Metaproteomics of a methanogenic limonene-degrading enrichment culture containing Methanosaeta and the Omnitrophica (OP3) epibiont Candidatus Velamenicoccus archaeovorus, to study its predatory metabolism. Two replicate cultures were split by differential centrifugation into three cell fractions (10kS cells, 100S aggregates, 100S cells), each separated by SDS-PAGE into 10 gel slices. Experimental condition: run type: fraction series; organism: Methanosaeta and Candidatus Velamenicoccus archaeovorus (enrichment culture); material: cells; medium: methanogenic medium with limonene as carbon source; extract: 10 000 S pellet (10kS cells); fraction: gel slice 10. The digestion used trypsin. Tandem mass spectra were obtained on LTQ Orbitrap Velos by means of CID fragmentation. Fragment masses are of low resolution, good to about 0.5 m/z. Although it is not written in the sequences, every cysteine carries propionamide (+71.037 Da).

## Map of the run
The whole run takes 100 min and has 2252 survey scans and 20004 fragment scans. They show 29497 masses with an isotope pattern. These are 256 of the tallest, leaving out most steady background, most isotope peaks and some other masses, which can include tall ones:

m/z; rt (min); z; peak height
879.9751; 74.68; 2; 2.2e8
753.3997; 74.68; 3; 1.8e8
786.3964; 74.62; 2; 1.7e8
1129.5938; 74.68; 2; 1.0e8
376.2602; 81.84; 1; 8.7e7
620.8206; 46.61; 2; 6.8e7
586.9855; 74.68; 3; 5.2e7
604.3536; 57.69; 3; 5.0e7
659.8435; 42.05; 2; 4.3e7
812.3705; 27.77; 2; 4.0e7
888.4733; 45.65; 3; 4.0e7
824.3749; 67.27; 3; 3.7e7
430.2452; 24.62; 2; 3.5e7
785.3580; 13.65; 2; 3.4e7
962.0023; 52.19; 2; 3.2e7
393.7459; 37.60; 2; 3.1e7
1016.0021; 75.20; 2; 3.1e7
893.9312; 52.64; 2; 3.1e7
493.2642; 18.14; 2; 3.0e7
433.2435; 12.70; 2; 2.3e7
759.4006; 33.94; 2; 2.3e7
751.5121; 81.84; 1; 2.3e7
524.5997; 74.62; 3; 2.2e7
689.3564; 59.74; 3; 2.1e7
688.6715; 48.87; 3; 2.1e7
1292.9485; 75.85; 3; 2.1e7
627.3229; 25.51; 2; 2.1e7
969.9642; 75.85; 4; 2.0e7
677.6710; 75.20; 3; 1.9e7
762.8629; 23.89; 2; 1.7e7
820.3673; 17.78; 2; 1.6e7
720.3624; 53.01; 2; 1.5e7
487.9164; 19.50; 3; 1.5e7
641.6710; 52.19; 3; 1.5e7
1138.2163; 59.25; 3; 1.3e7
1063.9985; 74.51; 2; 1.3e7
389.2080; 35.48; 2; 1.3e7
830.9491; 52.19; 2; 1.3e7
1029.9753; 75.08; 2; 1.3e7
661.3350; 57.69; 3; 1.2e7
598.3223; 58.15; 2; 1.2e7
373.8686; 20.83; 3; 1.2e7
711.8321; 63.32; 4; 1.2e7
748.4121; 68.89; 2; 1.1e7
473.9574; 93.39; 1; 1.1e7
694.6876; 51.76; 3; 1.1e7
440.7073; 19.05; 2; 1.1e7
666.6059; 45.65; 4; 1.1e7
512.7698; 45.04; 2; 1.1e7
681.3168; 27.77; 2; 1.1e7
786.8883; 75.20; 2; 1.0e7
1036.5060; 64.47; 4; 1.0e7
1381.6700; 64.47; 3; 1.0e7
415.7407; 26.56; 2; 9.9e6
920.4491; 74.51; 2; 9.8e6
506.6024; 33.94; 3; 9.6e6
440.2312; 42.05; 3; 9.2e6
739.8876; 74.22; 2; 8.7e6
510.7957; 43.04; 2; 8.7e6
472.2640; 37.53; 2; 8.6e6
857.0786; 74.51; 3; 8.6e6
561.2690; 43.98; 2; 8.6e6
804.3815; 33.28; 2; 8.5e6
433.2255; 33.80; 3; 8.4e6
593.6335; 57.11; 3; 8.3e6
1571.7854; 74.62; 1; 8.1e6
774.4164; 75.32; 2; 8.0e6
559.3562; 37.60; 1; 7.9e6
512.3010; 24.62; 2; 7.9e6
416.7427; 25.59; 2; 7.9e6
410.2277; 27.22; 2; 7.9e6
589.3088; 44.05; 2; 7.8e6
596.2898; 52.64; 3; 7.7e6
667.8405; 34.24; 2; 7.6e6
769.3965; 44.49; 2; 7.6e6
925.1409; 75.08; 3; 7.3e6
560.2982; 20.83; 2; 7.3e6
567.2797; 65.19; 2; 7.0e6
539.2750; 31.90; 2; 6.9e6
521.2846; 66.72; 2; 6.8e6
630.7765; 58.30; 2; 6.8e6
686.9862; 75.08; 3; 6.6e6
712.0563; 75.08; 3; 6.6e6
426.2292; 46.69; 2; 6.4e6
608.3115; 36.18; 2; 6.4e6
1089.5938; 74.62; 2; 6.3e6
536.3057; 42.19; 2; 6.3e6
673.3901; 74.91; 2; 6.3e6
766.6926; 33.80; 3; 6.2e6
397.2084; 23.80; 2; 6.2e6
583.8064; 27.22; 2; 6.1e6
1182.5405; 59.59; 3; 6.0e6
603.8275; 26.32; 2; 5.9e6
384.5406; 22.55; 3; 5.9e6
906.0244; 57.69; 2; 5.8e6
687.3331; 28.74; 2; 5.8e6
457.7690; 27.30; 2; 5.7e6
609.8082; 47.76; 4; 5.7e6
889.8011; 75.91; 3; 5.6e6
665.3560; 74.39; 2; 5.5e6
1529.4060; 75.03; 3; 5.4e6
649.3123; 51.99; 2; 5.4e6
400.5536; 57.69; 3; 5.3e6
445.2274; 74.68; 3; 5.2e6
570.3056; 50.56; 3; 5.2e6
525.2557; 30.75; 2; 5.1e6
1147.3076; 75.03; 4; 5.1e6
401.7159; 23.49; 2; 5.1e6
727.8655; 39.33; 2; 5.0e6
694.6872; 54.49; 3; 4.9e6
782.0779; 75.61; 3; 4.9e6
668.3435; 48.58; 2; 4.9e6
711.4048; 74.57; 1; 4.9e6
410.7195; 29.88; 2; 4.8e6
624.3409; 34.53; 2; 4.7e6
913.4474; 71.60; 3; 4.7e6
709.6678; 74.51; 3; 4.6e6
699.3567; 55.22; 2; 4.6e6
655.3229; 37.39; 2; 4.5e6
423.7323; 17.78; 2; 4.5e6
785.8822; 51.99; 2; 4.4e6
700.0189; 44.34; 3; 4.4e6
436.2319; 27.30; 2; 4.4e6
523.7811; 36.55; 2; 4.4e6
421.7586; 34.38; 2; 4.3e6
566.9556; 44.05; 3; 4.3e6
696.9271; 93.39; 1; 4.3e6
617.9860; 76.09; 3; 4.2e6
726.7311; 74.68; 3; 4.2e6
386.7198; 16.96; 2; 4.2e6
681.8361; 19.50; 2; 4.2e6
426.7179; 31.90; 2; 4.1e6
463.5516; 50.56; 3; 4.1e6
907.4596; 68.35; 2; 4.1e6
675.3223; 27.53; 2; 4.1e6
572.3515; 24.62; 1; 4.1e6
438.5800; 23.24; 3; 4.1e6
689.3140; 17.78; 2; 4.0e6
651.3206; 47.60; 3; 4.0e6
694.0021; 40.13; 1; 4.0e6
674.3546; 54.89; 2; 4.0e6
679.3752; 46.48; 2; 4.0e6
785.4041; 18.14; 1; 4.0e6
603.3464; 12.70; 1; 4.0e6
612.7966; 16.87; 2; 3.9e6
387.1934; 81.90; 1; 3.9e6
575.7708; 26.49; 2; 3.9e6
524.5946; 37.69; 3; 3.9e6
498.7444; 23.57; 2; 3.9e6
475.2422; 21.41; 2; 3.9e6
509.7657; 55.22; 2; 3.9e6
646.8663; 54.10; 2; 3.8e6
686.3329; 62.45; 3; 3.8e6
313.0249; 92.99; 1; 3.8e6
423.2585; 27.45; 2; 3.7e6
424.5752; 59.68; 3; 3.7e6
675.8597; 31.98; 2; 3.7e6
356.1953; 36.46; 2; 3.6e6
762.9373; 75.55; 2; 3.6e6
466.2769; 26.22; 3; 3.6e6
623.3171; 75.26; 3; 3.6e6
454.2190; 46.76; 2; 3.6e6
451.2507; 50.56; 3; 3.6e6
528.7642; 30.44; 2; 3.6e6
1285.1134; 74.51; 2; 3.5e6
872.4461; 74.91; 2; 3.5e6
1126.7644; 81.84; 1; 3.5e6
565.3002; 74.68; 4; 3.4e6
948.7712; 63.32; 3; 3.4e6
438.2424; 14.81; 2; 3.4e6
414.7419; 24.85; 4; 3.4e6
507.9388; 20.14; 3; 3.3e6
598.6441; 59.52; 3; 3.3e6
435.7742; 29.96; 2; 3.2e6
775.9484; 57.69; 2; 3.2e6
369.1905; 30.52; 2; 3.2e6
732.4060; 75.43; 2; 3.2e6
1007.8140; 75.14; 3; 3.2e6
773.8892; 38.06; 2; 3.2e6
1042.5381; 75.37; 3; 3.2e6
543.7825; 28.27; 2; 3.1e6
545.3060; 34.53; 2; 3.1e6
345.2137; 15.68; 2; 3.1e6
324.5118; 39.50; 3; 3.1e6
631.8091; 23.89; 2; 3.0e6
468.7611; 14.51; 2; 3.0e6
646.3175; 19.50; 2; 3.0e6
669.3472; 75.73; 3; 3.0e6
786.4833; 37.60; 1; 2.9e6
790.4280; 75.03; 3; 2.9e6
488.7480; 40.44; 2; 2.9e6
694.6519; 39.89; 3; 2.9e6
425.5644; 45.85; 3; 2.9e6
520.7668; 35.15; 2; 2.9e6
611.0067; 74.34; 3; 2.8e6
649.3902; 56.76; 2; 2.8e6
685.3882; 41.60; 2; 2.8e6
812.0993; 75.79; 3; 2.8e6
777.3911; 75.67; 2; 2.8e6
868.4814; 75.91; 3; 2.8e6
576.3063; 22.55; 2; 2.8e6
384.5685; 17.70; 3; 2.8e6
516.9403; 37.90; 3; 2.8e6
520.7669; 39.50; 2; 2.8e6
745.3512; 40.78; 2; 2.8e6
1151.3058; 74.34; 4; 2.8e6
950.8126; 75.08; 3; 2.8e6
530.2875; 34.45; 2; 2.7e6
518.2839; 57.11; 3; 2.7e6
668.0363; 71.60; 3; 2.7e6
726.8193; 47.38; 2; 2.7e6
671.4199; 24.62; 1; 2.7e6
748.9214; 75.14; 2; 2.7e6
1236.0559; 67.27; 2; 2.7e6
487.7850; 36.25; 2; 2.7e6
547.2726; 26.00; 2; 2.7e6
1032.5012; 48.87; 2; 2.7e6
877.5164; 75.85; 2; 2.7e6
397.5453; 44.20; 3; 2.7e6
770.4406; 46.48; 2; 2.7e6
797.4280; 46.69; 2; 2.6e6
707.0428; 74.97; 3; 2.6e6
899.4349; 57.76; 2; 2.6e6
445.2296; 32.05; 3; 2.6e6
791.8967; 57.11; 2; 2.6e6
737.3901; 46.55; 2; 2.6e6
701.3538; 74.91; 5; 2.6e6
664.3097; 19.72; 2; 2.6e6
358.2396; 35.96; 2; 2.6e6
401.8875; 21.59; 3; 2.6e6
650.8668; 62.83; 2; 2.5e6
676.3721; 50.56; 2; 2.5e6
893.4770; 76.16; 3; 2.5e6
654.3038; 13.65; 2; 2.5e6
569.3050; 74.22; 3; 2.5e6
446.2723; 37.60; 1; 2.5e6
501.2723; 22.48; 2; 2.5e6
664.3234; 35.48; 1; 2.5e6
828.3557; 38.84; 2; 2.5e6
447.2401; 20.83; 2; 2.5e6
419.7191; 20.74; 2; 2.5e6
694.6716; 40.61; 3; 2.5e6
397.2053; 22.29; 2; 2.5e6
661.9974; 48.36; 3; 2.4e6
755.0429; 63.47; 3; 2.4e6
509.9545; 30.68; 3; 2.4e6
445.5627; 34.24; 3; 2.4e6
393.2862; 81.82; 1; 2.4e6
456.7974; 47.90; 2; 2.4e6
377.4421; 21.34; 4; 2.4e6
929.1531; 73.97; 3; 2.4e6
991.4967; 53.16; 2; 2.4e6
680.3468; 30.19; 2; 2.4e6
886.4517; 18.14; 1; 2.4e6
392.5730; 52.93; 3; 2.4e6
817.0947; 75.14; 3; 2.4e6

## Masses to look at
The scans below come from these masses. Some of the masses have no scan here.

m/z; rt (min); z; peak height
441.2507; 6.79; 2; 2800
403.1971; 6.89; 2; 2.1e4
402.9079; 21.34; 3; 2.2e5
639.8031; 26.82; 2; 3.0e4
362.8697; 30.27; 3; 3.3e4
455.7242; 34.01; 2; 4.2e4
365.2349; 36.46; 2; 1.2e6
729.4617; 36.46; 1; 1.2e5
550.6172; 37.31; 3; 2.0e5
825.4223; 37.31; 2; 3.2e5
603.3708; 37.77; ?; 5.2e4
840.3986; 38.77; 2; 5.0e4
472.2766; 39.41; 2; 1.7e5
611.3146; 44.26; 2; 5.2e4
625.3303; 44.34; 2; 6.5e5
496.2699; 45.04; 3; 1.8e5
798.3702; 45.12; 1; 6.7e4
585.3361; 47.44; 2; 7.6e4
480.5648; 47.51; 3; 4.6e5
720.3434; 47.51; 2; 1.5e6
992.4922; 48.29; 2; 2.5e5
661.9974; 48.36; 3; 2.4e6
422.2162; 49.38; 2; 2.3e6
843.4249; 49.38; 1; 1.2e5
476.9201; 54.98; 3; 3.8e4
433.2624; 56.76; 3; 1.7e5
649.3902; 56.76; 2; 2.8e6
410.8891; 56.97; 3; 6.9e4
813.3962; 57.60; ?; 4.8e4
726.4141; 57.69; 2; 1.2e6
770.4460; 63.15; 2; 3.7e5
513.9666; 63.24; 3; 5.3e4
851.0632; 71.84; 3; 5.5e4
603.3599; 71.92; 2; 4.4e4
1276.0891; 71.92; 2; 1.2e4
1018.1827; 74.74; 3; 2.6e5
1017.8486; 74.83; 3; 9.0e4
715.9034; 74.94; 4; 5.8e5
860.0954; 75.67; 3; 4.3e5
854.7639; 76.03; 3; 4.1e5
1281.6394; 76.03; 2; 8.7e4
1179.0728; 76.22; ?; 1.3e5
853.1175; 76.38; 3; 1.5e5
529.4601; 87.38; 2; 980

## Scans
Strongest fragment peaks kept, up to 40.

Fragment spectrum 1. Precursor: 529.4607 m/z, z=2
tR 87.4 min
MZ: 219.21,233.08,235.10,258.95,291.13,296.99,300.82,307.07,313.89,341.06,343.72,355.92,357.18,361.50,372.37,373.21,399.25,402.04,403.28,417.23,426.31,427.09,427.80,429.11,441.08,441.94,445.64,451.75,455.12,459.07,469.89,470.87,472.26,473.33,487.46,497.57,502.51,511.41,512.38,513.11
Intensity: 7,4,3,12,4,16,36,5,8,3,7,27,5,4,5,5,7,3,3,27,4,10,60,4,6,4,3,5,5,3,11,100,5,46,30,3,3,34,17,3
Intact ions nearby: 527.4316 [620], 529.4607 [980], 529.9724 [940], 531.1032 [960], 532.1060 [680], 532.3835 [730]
Peak labels: no ion series assigned
Possible peptides: unidentified

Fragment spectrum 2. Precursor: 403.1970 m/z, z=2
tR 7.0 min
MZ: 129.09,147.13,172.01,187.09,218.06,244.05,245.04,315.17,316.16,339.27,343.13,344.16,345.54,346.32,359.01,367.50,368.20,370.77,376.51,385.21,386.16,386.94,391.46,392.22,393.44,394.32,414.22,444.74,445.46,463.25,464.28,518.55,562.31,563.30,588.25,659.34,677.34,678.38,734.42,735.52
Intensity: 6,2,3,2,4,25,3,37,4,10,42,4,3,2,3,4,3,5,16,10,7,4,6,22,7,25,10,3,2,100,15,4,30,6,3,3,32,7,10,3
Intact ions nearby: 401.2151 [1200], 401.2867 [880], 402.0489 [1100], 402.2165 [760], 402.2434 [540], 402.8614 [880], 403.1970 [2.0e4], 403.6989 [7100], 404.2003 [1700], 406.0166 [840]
Peak labels: 147.13 (y1), 218.06 (y2), 244.05 (b3), 315.17 (a4), 339.27 (y6++), 343.13 (b4), 392.22 (y3), 394.32 (prec-H2O++), 414.22 (b5), 463.25 (y4), 464.28 (y4 13C), 562.31 (y5), 563.30 (y5 13C), 588.25 (b6), 677.34 (y6), 678.38 (y6 13C), 734.42 (y7), 735.52 (y7 13C)
Possible peptides:
1) AGDVACAK - 0.99

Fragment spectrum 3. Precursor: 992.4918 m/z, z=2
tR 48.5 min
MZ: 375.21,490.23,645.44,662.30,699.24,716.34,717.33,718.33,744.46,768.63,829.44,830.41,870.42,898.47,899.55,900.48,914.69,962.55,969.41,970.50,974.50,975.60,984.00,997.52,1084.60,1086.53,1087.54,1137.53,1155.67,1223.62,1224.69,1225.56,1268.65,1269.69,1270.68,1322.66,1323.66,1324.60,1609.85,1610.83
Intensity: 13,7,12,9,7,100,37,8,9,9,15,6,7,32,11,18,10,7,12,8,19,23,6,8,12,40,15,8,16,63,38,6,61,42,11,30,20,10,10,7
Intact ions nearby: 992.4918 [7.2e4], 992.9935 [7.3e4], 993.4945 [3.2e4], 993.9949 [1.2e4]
Peak labels: 375.21 (y3), 490.23 (y4), 645.44 (b6-NH3), 662.30 (b6), 699.24 (y6-NH3), 716.34 (y6), 717.33 (y6 13C), 744.46 (b7-NH3), 768.63 (y14++), 829.44 (y7), 830.41 (y7 13C), 870.42 (a8), 898.47 (b8), 899.55 (b8 13C), 900.48 (y8), 914.69 (y16++), 997.52 (b9), 1084.60 (b10), 1086.53 (y10), 1087.54 (y10 13C), 1137.53 (b11-H2O), 1155.67 (b11), 1223.62 (y11), 1224.69 (y11 13C), 1268.65 (b12), 1269.69 (b12 13C), 1322.66 (y12), 1323.66 (y12 13C), 1609.85 (b15), 1610.83 (b15 13C)
Possible peptides:
1) GVYENVVHVSAIPEDAER - 0.99

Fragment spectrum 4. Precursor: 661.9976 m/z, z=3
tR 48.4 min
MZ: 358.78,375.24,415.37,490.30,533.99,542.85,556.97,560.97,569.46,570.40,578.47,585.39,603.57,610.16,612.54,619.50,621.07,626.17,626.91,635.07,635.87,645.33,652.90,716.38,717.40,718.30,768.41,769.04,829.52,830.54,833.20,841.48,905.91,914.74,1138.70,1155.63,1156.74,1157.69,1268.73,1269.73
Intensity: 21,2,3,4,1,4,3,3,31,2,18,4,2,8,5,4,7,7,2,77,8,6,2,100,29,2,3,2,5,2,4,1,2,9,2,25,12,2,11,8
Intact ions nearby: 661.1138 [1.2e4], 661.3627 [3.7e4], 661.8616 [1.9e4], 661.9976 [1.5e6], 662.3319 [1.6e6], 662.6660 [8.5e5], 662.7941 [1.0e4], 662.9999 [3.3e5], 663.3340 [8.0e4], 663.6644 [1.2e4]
Same neutral mass as scan 3, at another charge and at about the same time. Recurring here: scan 3's b11, b12, y3, y4, y6, y7, y14++ and y16++.
Peak labels: 358.78 (y6++), 375.24 (y3), 415.37 (y7++), 490.30 (y4), 542.85 (b10++), 569.46 (b11-H2O++), 578.47 (b11++), 610.16 (y16+++), 612.54 (y11++), 635.07 (b12++), 645.33 (b6-NH3), 716.38 (y6), 717.40 (y6 13C), 768.41 (y14++), 829.52 (y7), 830.54 (y7 13C), 833.20 (y15++), 914.74 (y16++), 1138.70 (b11-NH3), 1155.63 (b11), 1156.74 (b11 13C), 1268.73 (b12), 1269.73 (b12 13C)
Possible peptides:
1) GVYENVVHVSAIPEDAER - 0.99

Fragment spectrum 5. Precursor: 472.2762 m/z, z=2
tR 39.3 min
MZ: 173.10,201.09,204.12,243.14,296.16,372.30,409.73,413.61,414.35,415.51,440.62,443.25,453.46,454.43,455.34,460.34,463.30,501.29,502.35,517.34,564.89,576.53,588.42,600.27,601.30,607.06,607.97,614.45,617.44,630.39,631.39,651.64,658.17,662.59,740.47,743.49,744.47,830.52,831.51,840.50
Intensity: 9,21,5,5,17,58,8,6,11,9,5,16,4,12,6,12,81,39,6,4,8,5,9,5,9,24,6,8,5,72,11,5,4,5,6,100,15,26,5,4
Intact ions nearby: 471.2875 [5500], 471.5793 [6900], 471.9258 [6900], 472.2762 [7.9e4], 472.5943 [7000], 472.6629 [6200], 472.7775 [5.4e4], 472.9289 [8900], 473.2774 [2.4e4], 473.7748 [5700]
Peak labels: 173.10 (a2), 201.09 (b2), 204.12 (y2), 296.16 (b3-H2O), 372.30 (y7++), 414.35 (y4), 443.25 (b4), 463.30 (prec-H2O++), 501.29 (y5), 630.39 (y6), 631.39 (y6 13C), 740.47 (b7), 743.49 (y7), 744.47 (y7 13C), 830.52 (y8), 831.51 (y8 13C)
Possible peptides:
1) LSIESPIGK - 0.99

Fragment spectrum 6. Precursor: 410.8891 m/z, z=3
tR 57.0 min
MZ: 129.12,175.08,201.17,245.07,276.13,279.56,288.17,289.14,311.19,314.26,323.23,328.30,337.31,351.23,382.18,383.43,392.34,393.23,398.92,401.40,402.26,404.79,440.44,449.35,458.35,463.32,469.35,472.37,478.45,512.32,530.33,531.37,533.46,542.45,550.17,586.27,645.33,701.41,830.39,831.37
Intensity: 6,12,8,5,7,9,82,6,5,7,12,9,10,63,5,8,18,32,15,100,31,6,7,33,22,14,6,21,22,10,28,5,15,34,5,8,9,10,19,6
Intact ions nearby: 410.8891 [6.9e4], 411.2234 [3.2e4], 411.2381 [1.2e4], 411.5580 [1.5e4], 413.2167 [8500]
Peak labels: 175.08 (y1), 201.17 (y3++), 276.13 (b2), 288.17 (y2), 314.26 (y5-H2O++), 323.23 (y5++), 351.23 (b5++), 401.40 (y3), 402.26 (y3 13C), 463.32 (b7-H2O++), 469.35 (y7-H2O++), 472.37 (b7++), 478.45 (y7++), 512.32 (y4-H2O), 530.33 (y4), 531.37 (y4 13C), 533.46 (y8-H2O++), 542.45 (y8++), 586.27 (b4), 645.33 (y5), 701.41 (b5), 830.39 (b6), 831.37 (b6 13C)
Possible peptides:
1) FKYFDELLR - 0.99

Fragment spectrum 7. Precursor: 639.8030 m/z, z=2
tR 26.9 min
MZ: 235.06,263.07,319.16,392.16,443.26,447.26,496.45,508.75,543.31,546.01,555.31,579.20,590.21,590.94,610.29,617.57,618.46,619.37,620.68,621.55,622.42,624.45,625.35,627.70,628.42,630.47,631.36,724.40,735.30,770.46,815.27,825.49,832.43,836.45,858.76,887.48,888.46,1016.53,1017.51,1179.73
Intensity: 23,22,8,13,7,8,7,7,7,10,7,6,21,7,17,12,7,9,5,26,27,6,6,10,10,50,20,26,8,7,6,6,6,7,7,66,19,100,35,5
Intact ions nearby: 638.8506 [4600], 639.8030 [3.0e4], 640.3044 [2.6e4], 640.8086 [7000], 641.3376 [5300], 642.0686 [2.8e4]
Peak labels: 235.06 (a2), 263.07 (b2), 319.16 (y3), 392.16 (b3), 447.26 (y4), 508.75 (y8++), 555.31 (b4), 590.21 (y9++), 610.29 (y5), 630.47 (prec-H2O++), 724.40 (y6), 815.27 (b6-NH3), 832.43 (b6), 887.48 (y7), 888.46 (y7 13C), 1016.53 (y8), 1017.51 (y8 13C)
Possible peptides:
1) VYEYNYQATK - 0.99

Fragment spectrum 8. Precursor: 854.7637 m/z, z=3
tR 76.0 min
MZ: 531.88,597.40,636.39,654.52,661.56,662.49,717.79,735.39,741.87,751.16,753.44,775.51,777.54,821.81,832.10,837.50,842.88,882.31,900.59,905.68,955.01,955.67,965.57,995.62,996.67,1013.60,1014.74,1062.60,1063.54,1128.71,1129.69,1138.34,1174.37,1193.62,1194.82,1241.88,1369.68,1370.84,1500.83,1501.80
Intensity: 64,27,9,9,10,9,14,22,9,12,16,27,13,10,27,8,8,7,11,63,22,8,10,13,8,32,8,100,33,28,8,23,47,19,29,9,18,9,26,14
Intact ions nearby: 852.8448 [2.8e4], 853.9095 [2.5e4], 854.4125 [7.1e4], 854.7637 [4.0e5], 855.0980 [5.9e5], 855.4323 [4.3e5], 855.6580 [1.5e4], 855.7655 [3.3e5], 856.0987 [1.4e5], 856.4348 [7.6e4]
Peak labels: 531.88 (y10++), 597.40 (y11++), 636.39 (b6-H2O), 654.52 (b6), 661.56 (y12++), 717.79 (y13++), 735.39 (b7-H2O), 741.87 (b13-H2O++), 751.16 (b13++), 753.44 (b7), 775.51 (y14++), 777.54 (y7), 832.10 (y15++), 900.59 (b8), 905.68 (y16++), 955.01 (y17++), 965.57 (y9), 995.62 (b9-H2O), 1013.60 (b9), 1014.74 (b9 13C), 1062.60 (y10), 1063.54 (y10 13C), 1128.71 (b10), 1129.69 (b10 13C), 1138.34 (b21++), 1174.37 (y21++), 1193.62 (y11), 1194.82 (b22++), 1241.88 (b11), 1369.68 (b12), 1370.84 (b12 13C), 1500.83 (b13), 1501.80 (b13 13C)
Possible peptides:
1) NTPLDIVFLDIQMPGMDGM(+15.99)AVLR - 0.95

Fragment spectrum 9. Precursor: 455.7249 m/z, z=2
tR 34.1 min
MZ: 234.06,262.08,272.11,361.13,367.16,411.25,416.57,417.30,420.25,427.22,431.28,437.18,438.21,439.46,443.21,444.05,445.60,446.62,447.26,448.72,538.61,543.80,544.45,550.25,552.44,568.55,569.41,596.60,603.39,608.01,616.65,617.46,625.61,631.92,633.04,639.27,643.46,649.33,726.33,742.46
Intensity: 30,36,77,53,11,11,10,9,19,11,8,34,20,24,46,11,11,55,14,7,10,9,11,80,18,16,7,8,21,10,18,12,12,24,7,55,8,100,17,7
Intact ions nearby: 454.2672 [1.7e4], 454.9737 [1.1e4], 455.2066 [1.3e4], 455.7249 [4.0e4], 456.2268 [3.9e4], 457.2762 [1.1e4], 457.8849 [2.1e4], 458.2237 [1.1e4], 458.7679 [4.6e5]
Peak labels: 234.06 (a2), 262.08 (b2), 272.11 (y2), 361.13 (b3), 446.62 (prec-H2O++), 550.25 (y4), 639.27 (b5), 649.33 (y5)
Possible peptides:
1) NFVYDPR - 0.85

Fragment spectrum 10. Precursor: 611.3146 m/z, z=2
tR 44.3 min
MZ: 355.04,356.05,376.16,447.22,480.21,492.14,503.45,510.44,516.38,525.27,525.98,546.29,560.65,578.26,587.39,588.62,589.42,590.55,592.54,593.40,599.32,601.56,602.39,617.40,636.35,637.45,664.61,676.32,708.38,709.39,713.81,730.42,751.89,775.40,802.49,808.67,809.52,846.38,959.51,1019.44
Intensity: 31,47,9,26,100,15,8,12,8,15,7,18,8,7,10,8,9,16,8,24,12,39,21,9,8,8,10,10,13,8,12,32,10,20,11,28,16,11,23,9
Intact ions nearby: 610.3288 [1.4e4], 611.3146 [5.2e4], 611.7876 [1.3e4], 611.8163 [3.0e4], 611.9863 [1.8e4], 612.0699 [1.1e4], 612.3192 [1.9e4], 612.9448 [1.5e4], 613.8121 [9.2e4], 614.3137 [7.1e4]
Peak labels: 376.16 (y3), 447.22 (y4), 492.14 (b5), 546.29 (y5), 599.32 (y6-H2O), 617.40 (y6), 676.32 (b7), 730.42 (y7), 775.40 (b8), 846.38 (b9)
Possible peptides:
1) GYGDVLAVANSR - 0.90

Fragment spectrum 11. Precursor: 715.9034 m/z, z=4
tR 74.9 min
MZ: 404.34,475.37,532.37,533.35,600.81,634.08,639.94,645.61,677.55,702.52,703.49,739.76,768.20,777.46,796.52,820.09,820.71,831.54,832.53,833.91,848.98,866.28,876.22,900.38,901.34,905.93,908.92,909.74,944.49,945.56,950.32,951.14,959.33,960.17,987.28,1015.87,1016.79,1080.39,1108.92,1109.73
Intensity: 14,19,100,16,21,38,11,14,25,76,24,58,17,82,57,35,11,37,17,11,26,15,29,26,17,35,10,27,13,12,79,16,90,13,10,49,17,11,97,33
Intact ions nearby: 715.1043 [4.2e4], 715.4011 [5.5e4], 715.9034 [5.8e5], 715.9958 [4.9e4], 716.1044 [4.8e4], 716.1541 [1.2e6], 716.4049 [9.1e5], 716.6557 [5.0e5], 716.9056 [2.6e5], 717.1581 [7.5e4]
Peak labels: 404.34 (y4), 475.37 (y5), 532.37 (y6), 533.35 (y6 13C), 645.61 (y7), 677.55 (b19+++), 702.52 (y8), 703.49 (y8 13C), 739.76 (b21+++), 777.46 (b22+++ or b8-NH3), 796.52 (b23+++), 820.09 (b24+++), 831.54 (y9), 832.53 (y9 13C), 848.98 (b25+++), 866.28 (b16++), 905.93 (b27+++), 909.74 (b17++), 944.49 (y10), 950.32 (b18-H2O++), 959.33 (b18++), 1015.87 (b19++), 1080.39 (b20++), 1108.92 (b21++)
Possible peptides:
1) VSGVTPPRPLTHDLLFSVIEGLGASVAK - 0.90

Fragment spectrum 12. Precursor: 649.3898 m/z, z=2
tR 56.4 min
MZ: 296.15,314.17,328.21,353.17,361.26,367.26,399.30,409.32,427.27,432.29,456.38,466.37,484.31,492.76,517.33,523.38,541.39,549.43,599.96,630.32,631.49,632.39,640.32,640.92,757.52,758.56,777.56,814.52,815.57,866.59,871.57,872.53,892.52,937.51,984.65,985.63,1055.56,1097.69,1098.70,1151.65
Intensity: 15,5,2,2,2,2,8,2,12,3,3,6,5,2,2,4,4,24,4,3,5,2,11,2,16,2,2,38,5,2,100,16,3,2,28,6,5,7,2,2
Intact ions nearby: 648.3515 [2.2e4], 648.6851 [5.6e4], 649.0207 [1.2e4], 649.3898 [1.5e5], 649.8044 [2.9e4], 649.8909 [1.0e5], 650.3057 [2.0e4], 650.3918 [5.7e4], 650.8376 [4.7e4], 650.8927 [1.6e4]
Peak labels: 296.15 (b3-H2O), 314.17 (b3), 361.26 (y3), 399.30 (a4), 409.32 (b4-H2O), 427.27 (b4), 456.38 (a5), 466.37 (b5-H2O), 484.31 (b5), 492.76 (y9++), 549.43 (y10++), 599.96 (y11++), 640.32 (prec-H2O++), 814.52 (y7), 815.57 (y7 13C), 871.57 (y8), 872.53 (y8 13C), 937.51 (b9), 984.65 (y9), 985.63 (y9 13C), 1097.69 (y10), 1098.70 (y10 13C), 1151.65 (b11)
Possible peptides:
1) VTIIGPDLKDVK - 0.99

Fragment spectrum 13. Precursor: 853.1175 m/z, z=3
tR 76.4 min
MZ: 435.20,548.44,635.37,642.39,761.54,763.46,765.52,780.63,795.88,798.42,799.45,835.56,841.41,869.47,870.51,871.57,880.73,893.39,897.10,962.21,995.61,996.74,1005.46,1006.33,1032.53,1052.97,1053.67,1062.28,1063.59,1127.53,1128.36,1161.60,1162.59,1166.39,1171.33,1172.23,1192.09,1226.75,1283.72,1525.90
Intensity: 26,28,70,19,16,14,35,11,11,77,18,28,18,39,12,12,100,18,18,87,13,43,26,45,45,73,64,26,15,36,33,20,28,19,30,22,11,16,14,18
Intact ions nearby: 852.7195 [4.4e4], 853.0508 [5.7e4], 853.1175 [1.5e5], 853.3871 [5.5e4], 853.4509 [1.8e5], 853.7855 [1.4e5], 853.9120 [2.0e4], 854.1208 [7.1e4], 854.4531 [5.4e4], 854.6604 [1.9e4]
Peak labels: 435.20 (y3), 548.44 (y4), 635.37 (y5), 642.39 (b13++), 763.46 (b15++), 765.52 (b7), 798.42 (y6), 799.45 (y6 13C), 869.47 (y7), 870.51 (y7 13C), 880.73 (b17++), 897.10 (y16++), 962.21 (b18++), 996.74 (b19-H2O++), 1005.46 (b19++), 1032.53 (y8), 1052.97 (y19++ or b20-H2O++), 1062.28 (b20++), 1063.59 (b11), 1127.53 (b21++), 1161.60 (y9), 1166.39 (y21++), 1192.09 (b22++), 1226.75 (b12), 1283.72 (b13), 1525.90 (b15)
Possible peptides:
1) IIINPTIGALGYGLEYAYSIMER - 0.99

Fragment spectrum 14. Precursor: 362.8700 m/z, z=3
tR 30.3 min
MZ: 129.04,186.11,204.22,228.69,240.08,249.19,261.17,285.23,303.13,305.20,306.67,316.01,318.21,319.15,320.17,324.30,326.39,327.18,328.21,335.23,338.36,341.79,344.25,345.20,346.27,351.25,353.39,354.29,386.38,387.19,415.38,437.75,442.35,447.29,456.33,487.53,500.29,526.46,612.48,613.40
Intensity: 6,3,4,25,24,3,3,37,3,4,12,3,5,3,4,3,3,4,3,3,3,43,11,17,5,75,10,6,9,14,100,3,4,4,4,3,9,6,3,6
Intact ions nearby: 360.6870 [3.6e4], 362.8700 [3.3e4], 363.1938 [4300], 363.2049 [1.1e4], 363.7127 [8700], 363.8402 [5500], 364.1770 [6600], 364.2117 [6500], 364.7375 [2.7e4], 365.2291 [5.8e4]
Peak labels: 228.69 (y4++), 240.08 (b2-H2O), 285.23 (y5++), 341.79 (y6++), 387.19 (b3-H2O), 415.38 (y7++), 456.33 (y4), 500.29 (b4-H2O)
Possible peptides:
1) EQFLLATHK - 0.90

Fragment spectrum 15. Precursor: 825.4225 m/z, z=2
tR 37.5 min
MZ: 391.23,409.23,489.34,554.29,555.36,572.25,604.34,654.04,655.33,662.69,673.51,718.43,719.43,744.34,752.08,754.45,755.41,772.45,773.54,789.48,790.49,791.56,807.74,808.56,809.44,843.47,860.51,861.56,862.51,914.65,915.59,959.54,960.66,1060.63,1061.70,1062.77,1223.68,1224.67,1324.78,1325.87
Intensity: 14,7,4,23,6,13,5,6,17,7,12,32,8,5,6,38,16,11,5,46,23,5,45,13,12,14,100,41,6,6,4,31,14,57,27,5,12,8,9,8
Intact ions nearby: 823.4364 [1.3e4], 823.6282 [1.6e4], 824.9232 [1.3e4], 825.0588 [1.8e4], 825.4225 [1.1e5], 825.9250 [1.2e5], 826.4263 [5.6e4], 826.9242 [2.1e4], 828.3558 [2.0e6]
Peak labels: 409.23 (b4-H2O), 489.34 (y4), 572.25 (b5-H2O), 604.34 (y5), 654.04 (y12-H2O++), 673.51 (b6-H2O), 718.43 (y6), 719.43 (y6 13C), 752.08 (y14-H2O++), 772.45 (b7-H2O or y7-NH3), 789.48 (y7), 790.49 (b7), 791.56 (b7 13C), 843.47 (b8-H2O or y8-NH3), 860.51 (y8), 914.65 (b9-H2O), 915.59 (b9-H2O 13C), 959.54 (y9), 960.66 (y9 13C), 1060.63 (y10), 1061.70 (y10 13C), 1223.68 (y11), 1224.67 (y11 13C), 1324.78 (y12), 1325.87 (y12 13C)
Possible peptides:
1) EPVTYTVAANDTLQK - 0.99

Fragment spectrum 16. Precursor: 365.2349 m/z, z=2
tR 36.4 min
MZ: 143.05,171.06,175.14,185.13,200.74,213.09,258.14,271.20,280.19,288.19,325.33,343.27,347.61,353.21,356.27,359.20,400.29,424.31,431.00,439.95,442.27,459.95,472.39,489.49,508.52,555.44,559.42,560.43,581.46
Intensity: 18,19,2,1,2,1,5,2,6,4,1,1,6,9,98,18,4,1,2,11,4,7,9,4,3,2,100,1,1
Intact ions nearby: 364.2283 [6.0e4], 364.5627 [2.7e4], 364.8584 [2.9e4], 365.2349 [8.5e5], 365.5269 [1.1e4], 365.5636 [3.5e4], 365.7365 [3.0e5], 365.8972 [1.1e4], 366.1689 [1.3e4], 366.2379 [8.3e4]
Peak labels: 143.05 (a2), 171.06 (b2), 175.14 (y1), 258.14 (b3), 280.19 (y5++), 288.19 (y2), 353.21 (b4-H2O), 356.27 (prec-H2O++), 359.20 (y3), 424.31 (b5-H2O), 442.27 (b5), 472.39 (y4), 555.44 (b6), 559.42 (y5), 560.43 (y5 13C)
Possible peptides:
1) GISLALR - 0.85

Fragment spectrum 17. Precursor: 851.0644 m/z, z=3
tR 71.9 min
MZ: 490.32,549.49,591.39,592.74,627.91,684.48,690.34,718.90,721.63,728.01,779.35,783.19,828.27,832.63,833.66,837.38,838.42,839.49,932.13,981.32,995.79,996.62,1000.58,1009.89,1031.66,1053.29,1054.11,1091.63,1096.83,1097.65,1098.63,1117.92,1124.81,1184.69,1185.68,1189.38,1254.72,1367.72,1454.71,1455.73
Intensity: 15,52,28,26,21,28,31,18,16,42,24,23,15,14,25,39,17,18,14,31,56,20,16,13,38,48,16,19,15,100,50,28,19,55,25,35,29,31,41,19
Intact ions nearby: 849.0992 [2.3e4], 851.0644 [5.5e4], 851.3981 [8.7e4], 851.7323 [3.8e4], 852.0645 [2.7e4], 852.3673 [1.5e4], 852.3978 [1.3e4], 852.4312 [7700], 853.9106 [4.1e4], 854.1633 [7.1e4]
Peak labels: 490.32 (y4), 549.49 (y9++), 591.39 (y5), 627.91 (b11++), 684.48 (b12++), 690.34 (y6), 718.90 (b13-H2O++), 728.01 (b13++), 837.38 (y7), 838.42 (y7 13C), 981.32 (b17++), 1000.58 (y8), 1031.66 (b18++), 1091.63 (b10), 1097.65 (y9), 1098.63 (y9 13C), 1124.81 (b20++), 1184.69 (y10), 1185.68 (y10 13C), 1189.38 (b21++), 1254.72 (b11), 1367.72 (b12), 1454.71 (b13), 1455.73 (b13 13C)
Possible peptides:
1) VVEGMQFDQGYLSPYFVTDAER - 0.90

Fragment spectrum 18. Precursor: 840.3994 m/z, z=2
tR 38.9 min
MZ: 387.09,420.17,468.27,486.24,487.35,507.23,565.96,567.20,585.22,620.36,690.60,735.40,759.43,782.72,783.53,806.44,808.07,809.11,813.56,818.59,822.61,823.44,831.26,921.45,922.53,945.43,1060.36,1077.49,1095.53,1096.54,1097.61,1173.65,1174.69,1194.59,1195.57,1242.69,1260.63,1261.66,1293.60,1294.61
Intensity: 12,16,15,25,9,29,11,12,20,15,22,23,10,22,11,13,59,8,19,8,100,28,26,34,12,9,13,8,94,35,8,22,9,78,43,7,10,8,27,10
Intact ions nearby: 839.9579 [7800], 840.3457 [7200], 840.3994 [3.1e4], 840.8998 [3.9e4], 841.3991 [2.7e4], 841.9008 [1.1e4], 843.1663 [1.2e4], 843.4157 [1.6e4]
Peak labels: 387.09 (b4), 420.17 (y4), 468.27 (b5-H2O), 486.24 (b5), 487.35 (b5 13C), 507.23 (y5), 585.22 (b6), 620.36 (y6), 735.40 (y7), 759.43 (b7), 806.44 (y8), 831.26 (prec-H2O++), 921.45 (y9), 922.53 (y9 13C), 945.43 (b9), 1060.36 (b10), 1077.49 (y10-H2O), 1095.53 (y10), 1096.54 (y10 13C), 1173.65 (b11), 1174.69 (b11 13C), 1194.59 (y11), 1195.57 (y11 13C), 1242.69 (b12-H2O), 1260.63 (b12), 1261.66 (b12 13C), 1293.60 (y12), 1294.61 (y12 13C)
Possible peptides:
1) TADVVVCDADLSGSTR - 0.99

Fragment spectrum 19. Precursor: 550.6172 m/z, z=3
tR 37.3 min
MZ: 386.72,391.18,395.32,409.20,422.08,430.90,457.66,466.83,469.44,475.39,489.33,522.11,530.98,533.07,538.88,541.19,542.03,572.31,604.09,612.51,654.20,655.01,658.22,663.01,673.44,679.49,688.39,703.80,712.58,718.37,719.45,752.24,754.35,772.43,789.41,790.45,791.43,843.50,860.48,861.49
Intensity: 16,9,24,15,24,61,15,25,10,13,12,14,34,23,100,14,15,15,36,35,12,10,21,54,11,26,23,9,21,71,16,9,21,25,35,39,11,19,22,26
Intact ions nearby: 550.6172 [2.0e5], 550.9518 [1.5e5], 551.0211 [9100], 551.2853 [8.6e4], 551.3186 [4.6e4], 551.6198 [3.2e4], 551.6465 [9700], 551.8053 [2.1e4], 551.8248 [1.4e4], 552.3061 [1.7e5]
The same neutral mass as scan 15, at another charge and at about the same time. The peaks in common include scan 15's b7, y4, y6, y7 and y8.
Peak labels: 395.32 (y7++), 409.20 (b4-H2O), 430.90 (y8++), 466.83 (b9++), 489.33 (y4), 530.98 (y10++), 572.31 (b5-H2O or b11-H2O++), 612.51 (y11++), 663.01 (y12++), 679.49 (b13-H2O++), 688.39 (b13++), 712.58 (y13++), 718.37 (y6), 719.45 (y6 13C), 772.43 (b7-H2O or y7-NH3), 789.41 (y7), 790.45 (b7), 791.43 (b7 13C), 860.48 (y8), 861.49 (b8)
Possible peptides:
1) EPVTYTVAANDTLQK - 0.99

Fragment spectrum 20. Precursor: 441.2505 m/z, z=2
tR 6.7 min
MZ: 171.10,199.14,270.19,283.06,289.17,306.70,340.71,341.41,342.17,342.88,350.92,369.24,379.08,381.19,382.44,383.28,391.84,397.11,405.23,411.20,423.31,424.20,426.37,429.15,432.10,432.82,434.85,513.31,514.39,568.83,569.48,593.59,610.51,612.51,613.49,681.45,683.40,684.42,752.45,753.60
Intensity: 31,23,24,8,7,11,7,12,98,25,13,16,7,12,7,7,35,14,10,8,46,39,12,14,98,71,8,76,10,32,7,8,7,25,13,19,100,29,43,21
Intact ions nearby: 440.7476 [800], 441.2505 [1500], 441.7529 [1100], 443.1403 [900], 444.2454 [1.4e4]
Peak labels: 171.10 (a2), 199.14 (b2), 270.19 (b3), 289.17 (y2), 306.70 (y5++), 342.17 (y6++), 369.24 (b4), 391.84 (y7++), 426.37 (y3), 432.10 (prec-H2O++), 513.31 (y4), 514.39 (y4 13C), 683.40 (y6), 684.42 (y6 13C)
Possible peptides:
1) VVAVSHNR - 0.99

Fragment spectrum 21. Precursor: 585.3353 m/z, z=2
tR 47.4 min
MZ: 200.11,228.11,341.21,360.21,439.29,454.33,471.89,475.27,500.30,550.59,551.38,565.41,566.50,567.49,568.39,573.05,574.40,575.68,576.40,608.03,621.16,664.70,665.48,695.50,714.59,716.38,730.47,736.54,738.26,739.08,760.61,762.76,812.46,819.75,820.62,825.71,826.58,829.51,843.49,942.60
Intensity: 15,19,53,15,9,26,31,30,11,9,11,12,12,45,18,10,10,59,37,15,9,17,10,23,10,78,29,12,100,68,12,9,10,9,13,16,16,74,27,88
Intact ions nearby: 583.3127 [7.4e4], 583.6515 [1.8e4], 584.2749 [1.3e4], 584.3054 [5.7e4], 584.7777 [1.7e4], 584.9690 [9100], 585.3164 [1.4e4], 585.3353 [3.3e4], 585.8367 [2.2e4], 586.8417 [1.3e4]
Peak labels: 200.11 (a3), 228.11 (b3), 341.21 (y3), 471.89 (y8++), 500.30 (y9++), 576.40 (prec-H2O++), 730.47 (y6), 812.46 (b8-NH3), 829.51 (b8), 843.49 (y7), 942.60 (y8)
Possible peptides:
1) GIGVLFQNPPK - 0.90

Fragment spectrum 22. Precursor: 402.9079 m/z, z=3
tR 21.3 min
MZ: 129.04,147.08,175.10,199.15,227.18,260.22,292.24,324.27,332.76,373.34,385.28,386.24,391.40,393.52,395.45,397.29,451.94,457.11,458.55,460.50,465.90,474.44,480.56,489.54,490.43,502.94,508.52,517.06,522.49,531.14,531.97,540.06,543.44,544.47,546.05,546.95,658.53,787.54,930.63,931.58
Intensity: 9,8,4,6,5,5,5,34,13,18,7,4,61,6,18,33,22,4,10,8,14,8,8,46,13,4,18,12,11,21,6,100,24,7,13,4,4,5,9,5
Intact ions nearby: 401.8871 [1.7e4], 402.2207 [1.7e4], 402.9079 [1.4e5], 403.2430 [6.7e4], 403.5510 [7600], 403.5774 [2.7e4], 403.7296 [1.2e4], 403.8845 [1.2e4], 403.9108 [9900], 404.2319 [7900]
Peak labels: 129.04 (y1-H2O), 147.08 (y1), 260.22 (y2), 292.24 (b2), 332.76 (b5++), 373.34 (y3), 385.28 (y7-H2O++), 397.29 (prec-H2O+++), 458.55 (y8++), 474.44 (b8++), 531.14 (b9++ or y9-H2O++), 540.06 (y9++), 543.44 (y5), 544.47 (y5 13C), 658.53 (y6), 787.54 (y7)
Possible peptides:
1) KYKEDGIILK - 0.99

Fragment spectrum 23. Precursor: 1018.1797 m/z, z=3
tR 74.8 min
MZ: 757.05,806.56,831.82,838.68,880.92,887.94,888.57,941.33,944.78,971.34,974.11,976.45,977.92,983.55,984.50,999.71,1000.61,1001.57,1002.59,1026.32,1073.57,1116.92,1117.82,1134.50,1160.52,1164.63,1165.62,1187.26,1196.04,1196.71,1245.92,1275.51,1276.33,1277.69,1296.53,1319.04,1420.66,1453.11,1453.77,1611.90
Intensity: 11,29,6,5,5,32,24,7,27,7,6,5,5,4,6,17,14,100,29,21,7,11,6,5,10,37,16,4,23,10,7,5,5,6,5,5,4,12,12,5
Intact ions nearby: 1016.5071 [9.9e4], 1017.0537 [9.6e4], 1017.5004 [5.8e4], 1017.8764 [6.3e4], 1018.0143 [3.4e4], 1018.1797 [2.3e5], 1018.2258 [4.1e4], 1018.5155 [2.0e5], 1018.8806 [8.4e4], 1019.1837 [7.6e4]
Peak labels: 757.05 (b13++), 806.56 (b14++), 887.94 (b15++), 944.78 (b16++), 983.55 (y9-H2O), 984.50 (y9-NH3), 1001.57 (y9), 1002.59 (y9 13C), 1026.32 (b17++), 1073.57 (b10-NH3), 1164.63 (y10), 1165.62 (y10 13C), 1196.04 (b20++), 1277.69 (y11), 1453.11 (b25++), 1611.90 (b14)
Possible peptides:
1) AYILLDQSADKFFVYLYPQNESADLK with an M+1 precursor - 0.55
2) AYILLDQ(+0.98)SADKFFVYLYPQNESADLK - 0.25
Deamidation and a 13C precursor both add about 1 Da.

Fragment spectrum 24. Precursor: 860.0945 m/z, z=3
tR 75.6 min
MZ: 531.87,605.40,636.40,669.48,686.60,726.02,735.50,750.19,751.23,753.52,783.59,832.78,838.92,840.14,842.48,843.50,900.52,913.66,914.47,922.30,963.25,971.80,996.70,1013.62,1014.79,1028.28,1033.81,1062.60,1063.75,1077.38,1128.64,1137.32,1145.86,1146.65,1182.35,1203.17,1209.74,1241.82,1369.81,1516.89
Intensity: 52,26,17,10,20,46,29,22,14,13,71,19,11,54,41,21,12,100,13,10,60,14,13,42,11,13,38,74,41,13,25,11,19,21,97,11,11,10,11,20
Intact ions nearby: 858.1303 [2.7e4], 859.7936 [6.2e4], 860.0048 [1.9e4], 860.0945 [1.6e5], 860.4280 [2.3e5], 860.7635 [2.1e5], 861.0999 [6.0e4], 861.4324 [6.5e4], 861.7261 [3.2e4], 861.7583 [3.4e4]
Peak labels: 531.87 (y10++), 605.40 (y11++), 636.40 (b6-H2O), 669.48 (y12++), 726.02 (y13++), 735.50 (b7-H2O), 750.19 (b13-H2O++), 753.52 (b7), 783.59 (y14++), 840.14 (y15++), 900.52 (b8), 913.66 (y16++), 963.25 (y17++), 996.70 (b9-NH3), 1013.62 (b9), 1014.79 (b9 13C), 1062.60 (y10), 1063.75 (y10 13C), 1077.38 (y19++), 1128.64 (b10), 1137.32 (b21-H2O++), 1182.35 (y21++), 1209.74 (y11), 1241.82 (b11), 1369.81 (b12), 1516.89 (b13)
Possible peptides:
1) NTPLDIVFLDIQM(+15.99)PGM(+15.99)DGMAVLR - 0.50
2) NTPLDIVFLDIQM(+15.99)PGMDGM(+15.99)AVLR - 0.40
The peaks do not settle the modification site.

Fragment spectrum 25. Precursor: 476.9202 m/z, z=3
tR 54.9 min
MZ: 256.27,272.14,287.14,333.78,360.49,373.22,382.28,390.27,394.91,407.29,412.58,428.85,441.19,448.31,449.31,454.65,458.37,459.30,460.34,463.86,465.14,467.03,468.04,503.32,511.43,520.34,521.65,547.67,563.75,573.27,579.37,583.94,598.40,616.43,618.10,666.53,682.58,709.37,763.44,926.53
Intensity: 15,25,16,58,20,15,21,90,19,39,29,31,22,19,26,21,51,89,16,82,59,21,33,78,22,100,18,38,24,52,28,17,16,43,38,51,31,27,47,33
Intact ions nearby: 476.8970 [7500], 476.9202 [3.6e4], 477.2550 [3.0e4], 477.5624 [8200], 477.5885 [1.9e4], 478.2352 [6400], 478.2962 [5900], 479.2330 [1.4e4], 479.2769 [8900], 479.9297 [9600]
Peak labels: 333.78 (y5++), 373.22 (y3-NH3 or b7-H2O++), 382.28 (b7++), 390.27 (y3), 407.29 (y6++), 463.86 (y7++ or b8++), 503.32 (y4 or b5), 511.43 (b9-H2O++), 520.34 (b9++), 563.75 (b10++), 598.40 (b6-H2O), 616.43 (b6), 666.53 (y5), 763.44 (b7), 926.53 (y7 or b8)
Possible peptides:
1) QLSSSLFYLSQR - 0.90

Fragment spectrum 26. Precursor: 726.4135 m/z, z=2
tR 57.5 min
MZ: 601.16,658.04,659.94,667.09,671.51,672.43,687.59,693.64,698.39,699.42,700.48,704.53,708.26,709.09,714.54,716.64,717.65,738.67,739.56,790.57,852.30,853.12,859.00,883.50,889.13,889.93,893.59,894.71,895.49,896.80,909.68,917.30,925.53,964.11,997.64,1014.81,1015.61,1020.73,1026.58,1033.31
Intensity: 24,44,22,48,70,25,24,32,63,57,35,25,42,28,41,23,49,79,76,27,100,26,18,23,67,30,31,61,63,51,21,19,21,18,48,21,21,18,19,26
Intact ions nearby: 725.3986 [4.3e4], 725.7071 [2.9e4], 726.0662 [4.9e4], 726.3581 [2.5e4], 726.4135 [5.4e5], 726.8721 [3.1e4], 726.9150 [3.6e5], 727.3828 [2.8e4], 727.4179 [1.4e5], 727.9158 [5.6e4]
Peak labels: no ion series assigned
Possible peptides: not identified

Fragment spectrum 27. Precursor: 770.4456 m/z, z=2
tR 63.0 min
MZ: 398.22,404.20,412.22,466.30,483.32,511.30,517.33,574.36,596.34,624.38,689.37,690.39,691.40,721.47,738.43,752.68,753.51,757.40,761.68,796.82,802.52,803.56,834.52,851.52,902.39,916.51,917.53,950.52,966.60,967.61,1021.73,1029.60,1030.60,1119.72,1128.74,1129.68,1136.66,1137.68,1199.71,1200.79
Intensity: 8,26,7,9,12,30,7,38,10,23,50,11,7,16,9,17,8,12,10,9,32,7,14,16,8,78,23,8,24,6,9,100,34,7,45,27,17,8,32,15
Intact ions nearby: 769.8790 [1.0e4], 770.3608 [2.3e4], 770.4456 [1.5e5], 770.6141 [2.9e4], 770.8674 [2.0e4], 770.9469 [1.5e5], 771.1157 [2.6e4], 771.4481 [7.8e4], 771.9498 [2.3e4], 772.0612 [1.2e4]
Peak labels: 404.20 (y3), 412.22 (b5), 483.32 (a6), 511.30 (b6), 517.33 (y4), 574.36 (y5), 624.38 (b7), 689.37 (y6), 690.39 (y6 13C), 721.47 (b8-NH3), 738.43 (b8), 761.68 (prec-H2O++), 802.52 (y7), 803.56 (y7 13C), 834.52 (b9-NH3), 851.52 (b9), 916.51 (y8), 917.53 (y8 13C), 966.60 (b10), 967.61 (b10 13C), 1029.60 (y9), 1030.60 (y9 13C), 1119.72 (b12-NH3), 1128.74 (y10), 1129.68 (y10 13C), 1136.66 (b12), 1137.68 (b12 13C), 1199.71 (y11), 1200.79 (y11 13C)
Possible peptides:
1) LGGIAVLNLDGIQTR - 0.99

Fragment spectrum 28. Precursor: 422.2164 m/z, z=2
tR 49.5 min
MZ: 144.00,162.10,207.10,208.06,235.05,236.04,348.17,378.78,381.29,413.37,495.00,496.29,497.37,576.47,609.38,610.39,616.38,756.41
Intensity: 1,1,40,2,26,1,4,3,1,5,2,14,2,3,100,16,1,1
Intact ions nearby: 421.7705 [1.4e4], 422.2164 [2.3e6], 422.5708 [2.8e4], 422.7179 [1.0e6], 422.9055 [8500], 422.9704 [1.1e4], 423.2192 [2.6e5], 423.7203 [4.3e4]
Peak labels: 207.10 (a2), 235.05 (b2), 348.17 (b3), 378.78 (y6++), 381.29 (y3), 413.37 (prec-H2O++), 496.29 (y4), 497.37 (y4 13C), 609.38 (y5), 610.39 (y5 13C)
Possible peptides:
1) SFIDSFK - 0.99

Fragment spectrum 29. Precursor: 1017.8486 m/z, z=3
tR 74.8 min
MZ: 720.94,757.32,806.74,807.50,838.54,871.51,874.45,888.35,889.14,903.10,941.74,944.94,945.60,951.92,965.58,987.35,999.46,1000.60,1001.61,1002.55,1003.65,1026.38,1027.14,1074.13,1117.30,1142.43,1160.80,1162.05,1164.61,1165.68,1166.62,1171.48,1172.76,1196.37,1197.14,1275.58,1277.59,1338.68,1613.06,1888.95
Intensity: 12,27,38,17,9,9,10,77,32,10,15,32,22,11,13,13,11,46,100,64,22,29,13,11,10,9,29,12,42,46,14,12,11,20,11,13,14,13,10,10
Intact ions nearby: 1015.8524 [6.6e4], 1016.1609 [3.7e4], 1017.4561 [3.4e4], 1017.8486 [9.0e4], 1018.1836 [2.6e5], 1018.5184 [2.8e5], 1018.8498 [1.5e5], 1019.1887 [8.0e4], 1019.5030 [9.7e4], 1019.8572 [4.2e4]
Peak labels: 720.94 (y12++), 757.32 (b13++), 806.74 (b14++), 888.35 (b15++), 944.94 (b16++), 1001.61 (y9), 1002.55 (y9 13C), 1026.38 (b17++), 1164.61 (y10), 1277.59 (y11)
Possible peptides:
1) AYILLDQSADKFFVYLYPQNESADLK - 0.90

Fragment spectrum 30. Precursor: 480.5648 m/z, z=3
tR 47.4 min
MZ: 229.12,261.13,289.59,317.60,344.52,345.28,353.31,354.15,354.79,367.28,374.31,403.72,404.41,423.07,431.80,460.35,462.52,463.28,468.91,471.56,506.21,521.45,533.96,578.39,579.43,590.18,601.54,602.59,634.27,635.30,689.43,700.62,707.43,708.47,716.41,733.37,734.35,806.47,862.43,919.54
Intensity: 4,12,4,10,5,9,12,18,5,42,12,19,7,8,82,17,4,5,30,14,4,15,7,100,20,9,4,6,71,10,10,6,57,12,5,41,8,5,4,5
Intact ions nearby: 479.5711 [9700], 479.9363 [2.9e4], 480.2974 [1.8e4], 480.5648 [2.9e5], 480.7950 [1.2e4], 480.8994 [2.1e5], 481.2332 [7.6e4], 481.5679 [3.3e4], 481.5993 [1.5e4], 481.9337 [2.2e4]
Peak labels: 261.13 (y2), 345.28 (y6-H2O++), 354.15 (y6++), 367.28 (b6++), 374.31 (y3), 403.72 (y7++), 431.80 (b7++), 460.35 (b8++), 506.21 (b4), 521.45 (y4), 533.96 (b9++), 578.39 (y5), 579.43 (y5 13C), 590.18 (y10++ or b10++), 634.27 (b5), 635.30 (b5 13C), 689.43 (y6-H2O), 707.43 (y6), 708.47 (y6 13C), 716.41 (b6-NH3), 733.37 (b6), 734.35 (b6 13C), 806.47 (y7), 862.43 (b7), 919.54 (b8)
Possible peptides:
1) FNDEQVEGFINK - 0.99

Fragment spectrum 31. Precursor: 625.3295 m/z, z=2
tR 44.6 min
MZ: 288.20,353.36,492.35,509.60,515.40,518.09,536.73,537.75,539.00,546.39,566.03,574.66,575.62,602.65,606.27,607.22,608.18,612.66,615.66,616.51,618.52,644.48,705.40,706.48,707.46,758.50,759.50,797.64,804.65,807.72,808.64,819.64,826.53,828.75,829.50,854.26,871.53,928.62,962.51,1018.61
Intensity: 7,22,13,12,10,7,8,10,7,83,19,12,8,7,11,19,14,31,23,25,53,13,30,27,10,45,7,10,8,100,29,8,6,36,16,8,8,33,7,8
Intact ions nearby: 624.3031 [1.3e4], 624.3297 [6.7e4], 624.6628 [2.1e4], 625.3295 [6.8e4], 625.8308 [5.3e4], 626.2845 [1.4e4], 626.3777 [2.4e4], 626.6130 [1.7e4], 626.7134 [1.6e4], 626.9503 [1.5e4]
Peak labels: 288.20 (y2), 492.35 (b5), 515.40 (y4), 546.39 (y9++), 606.27 (b6), 616.51 (prec-H2O++), 644.48 (y5), 758.50 (y6), 759.50 (y6 13C), 871.53 (y7), 928.62 (y8), 962.51 (b9)
Possible peptides:
1) SAYGLNENILR - 0.99

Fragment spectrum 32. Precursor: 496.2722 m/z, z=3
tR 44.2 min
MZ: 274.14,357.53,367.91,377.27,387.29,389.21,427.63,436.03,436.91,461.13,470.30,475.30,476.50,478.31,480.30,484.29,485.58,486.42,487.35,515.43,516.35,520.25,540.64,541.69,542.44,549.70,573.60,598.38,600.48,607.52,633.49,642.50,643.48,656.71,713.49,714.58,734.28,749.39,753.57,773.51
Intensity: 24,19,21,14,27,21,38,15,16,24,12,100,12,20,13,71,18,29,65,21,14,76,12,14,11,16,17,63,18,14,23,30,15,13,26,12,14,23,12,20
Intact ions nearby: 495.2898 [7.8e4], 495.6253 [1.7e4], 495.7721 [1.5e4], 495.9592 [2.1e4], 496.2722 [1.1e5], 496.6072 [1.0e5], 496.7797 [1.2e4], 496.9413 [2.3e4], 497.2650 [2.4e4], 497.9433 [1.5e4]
Peak labels: 274.14 (y2), 367.91 (y6++), 377.27 (b7++), 389.21 (y3), 427.63 (b8++), 475.30 (b9-H2O++), 484.29 (b9++), 520.25 (y4), 549.70 (b10++), 598.38 (b11-H2O++), 607.52 (b11++ or y11-H2O++), 633.49 (y5), 734.28 (y6), 753.57 (b7)
Possible peptides:
1) VRPEASLTLMDVR - 0.90

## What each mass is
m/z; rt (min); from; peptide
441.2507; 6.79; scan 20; VVAVSHNR
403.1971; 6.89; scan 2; AGDVACAK
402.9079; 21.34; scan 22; KYKEDGIILK
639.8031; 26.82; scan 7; VYEYNYQATK
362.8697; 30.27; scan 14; EQFLLATHK
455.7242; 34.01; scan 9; NFVYDPR
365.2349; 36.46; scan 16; GISLALR
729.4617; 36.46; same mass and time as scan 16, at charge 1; GISLALR
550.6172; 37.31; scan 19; EPVTYTVAANDTLQK
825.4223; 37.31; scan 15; EPVTYTVAANDTLQK
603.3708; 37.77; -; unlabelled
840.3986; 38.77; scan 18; TADVVVCDADLSGSTR
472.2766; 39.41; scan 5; LSIESPIGK
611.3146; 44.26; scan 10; GYGDVLAVANSR
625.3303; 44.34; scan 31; SAYGLNENILR
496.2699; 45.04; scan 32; VRPEASLTLMDVR
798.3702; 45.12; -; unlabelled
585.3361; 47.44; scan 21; GIGVLFQNPPK
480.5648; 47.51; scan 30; FNDEQVEGFINK
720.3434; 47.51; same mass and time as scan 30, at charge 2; FNDEQVEGFINK
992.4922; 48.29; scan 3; GVYENVVHVSAIPEDAER
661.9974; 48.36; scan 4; GVYENVVHVSAIPEDAER
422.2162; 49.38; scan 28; SFIDSFK
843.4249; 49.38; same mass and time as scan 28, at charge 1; SFIDSFK
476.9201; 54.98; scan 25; QLSSSLFYLSQR
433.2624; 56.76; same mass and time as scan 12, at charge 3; VTIIGPDLKDVK
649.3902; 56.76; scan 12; VTIIGPDLKDVK
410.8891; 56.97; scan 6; FKYFDELLR
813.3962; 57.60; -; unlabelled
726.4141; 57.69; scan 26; unlabelled
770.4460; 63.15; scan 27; LGGIAVLNLDGIQTR
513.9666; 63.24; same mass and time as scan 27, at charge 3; LGGIAVLNLDGIQTR
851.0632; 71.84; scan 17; VVEGMQFDQGYLSPYFVTDAER
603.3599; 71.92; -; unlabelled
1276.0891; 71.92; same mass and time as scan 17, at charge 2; VVEGMQFDQGYLSPYFVTDAER
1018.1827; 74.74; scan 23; AYILLDQSADKFFVYLYPQNESADLK with an M+1 precursor (uncertain)
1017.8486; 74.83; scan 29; AYILLDQSADKFFVYLYPQNESADLK
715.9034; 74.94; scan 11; VSGVTPPRPLTHDLLFSVIEGLGASVAK
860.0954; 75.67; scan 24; NTPLDIVFLDIQM(+15.99)PGM(+15.99)DGMAVLR (site uncertain)
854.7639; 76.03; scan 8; NTPLDIVFLDIQMPGMDGM(+15.99)AVLR
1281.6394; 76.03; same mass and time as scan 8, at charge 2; NTPLDIVFLDIQMPGMDGM(+15.99)AVLR
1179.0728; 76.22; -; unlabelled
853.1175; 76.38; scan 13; IIINPTIGALGYGLEYAYSIMER
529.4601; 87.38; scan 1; unlabelled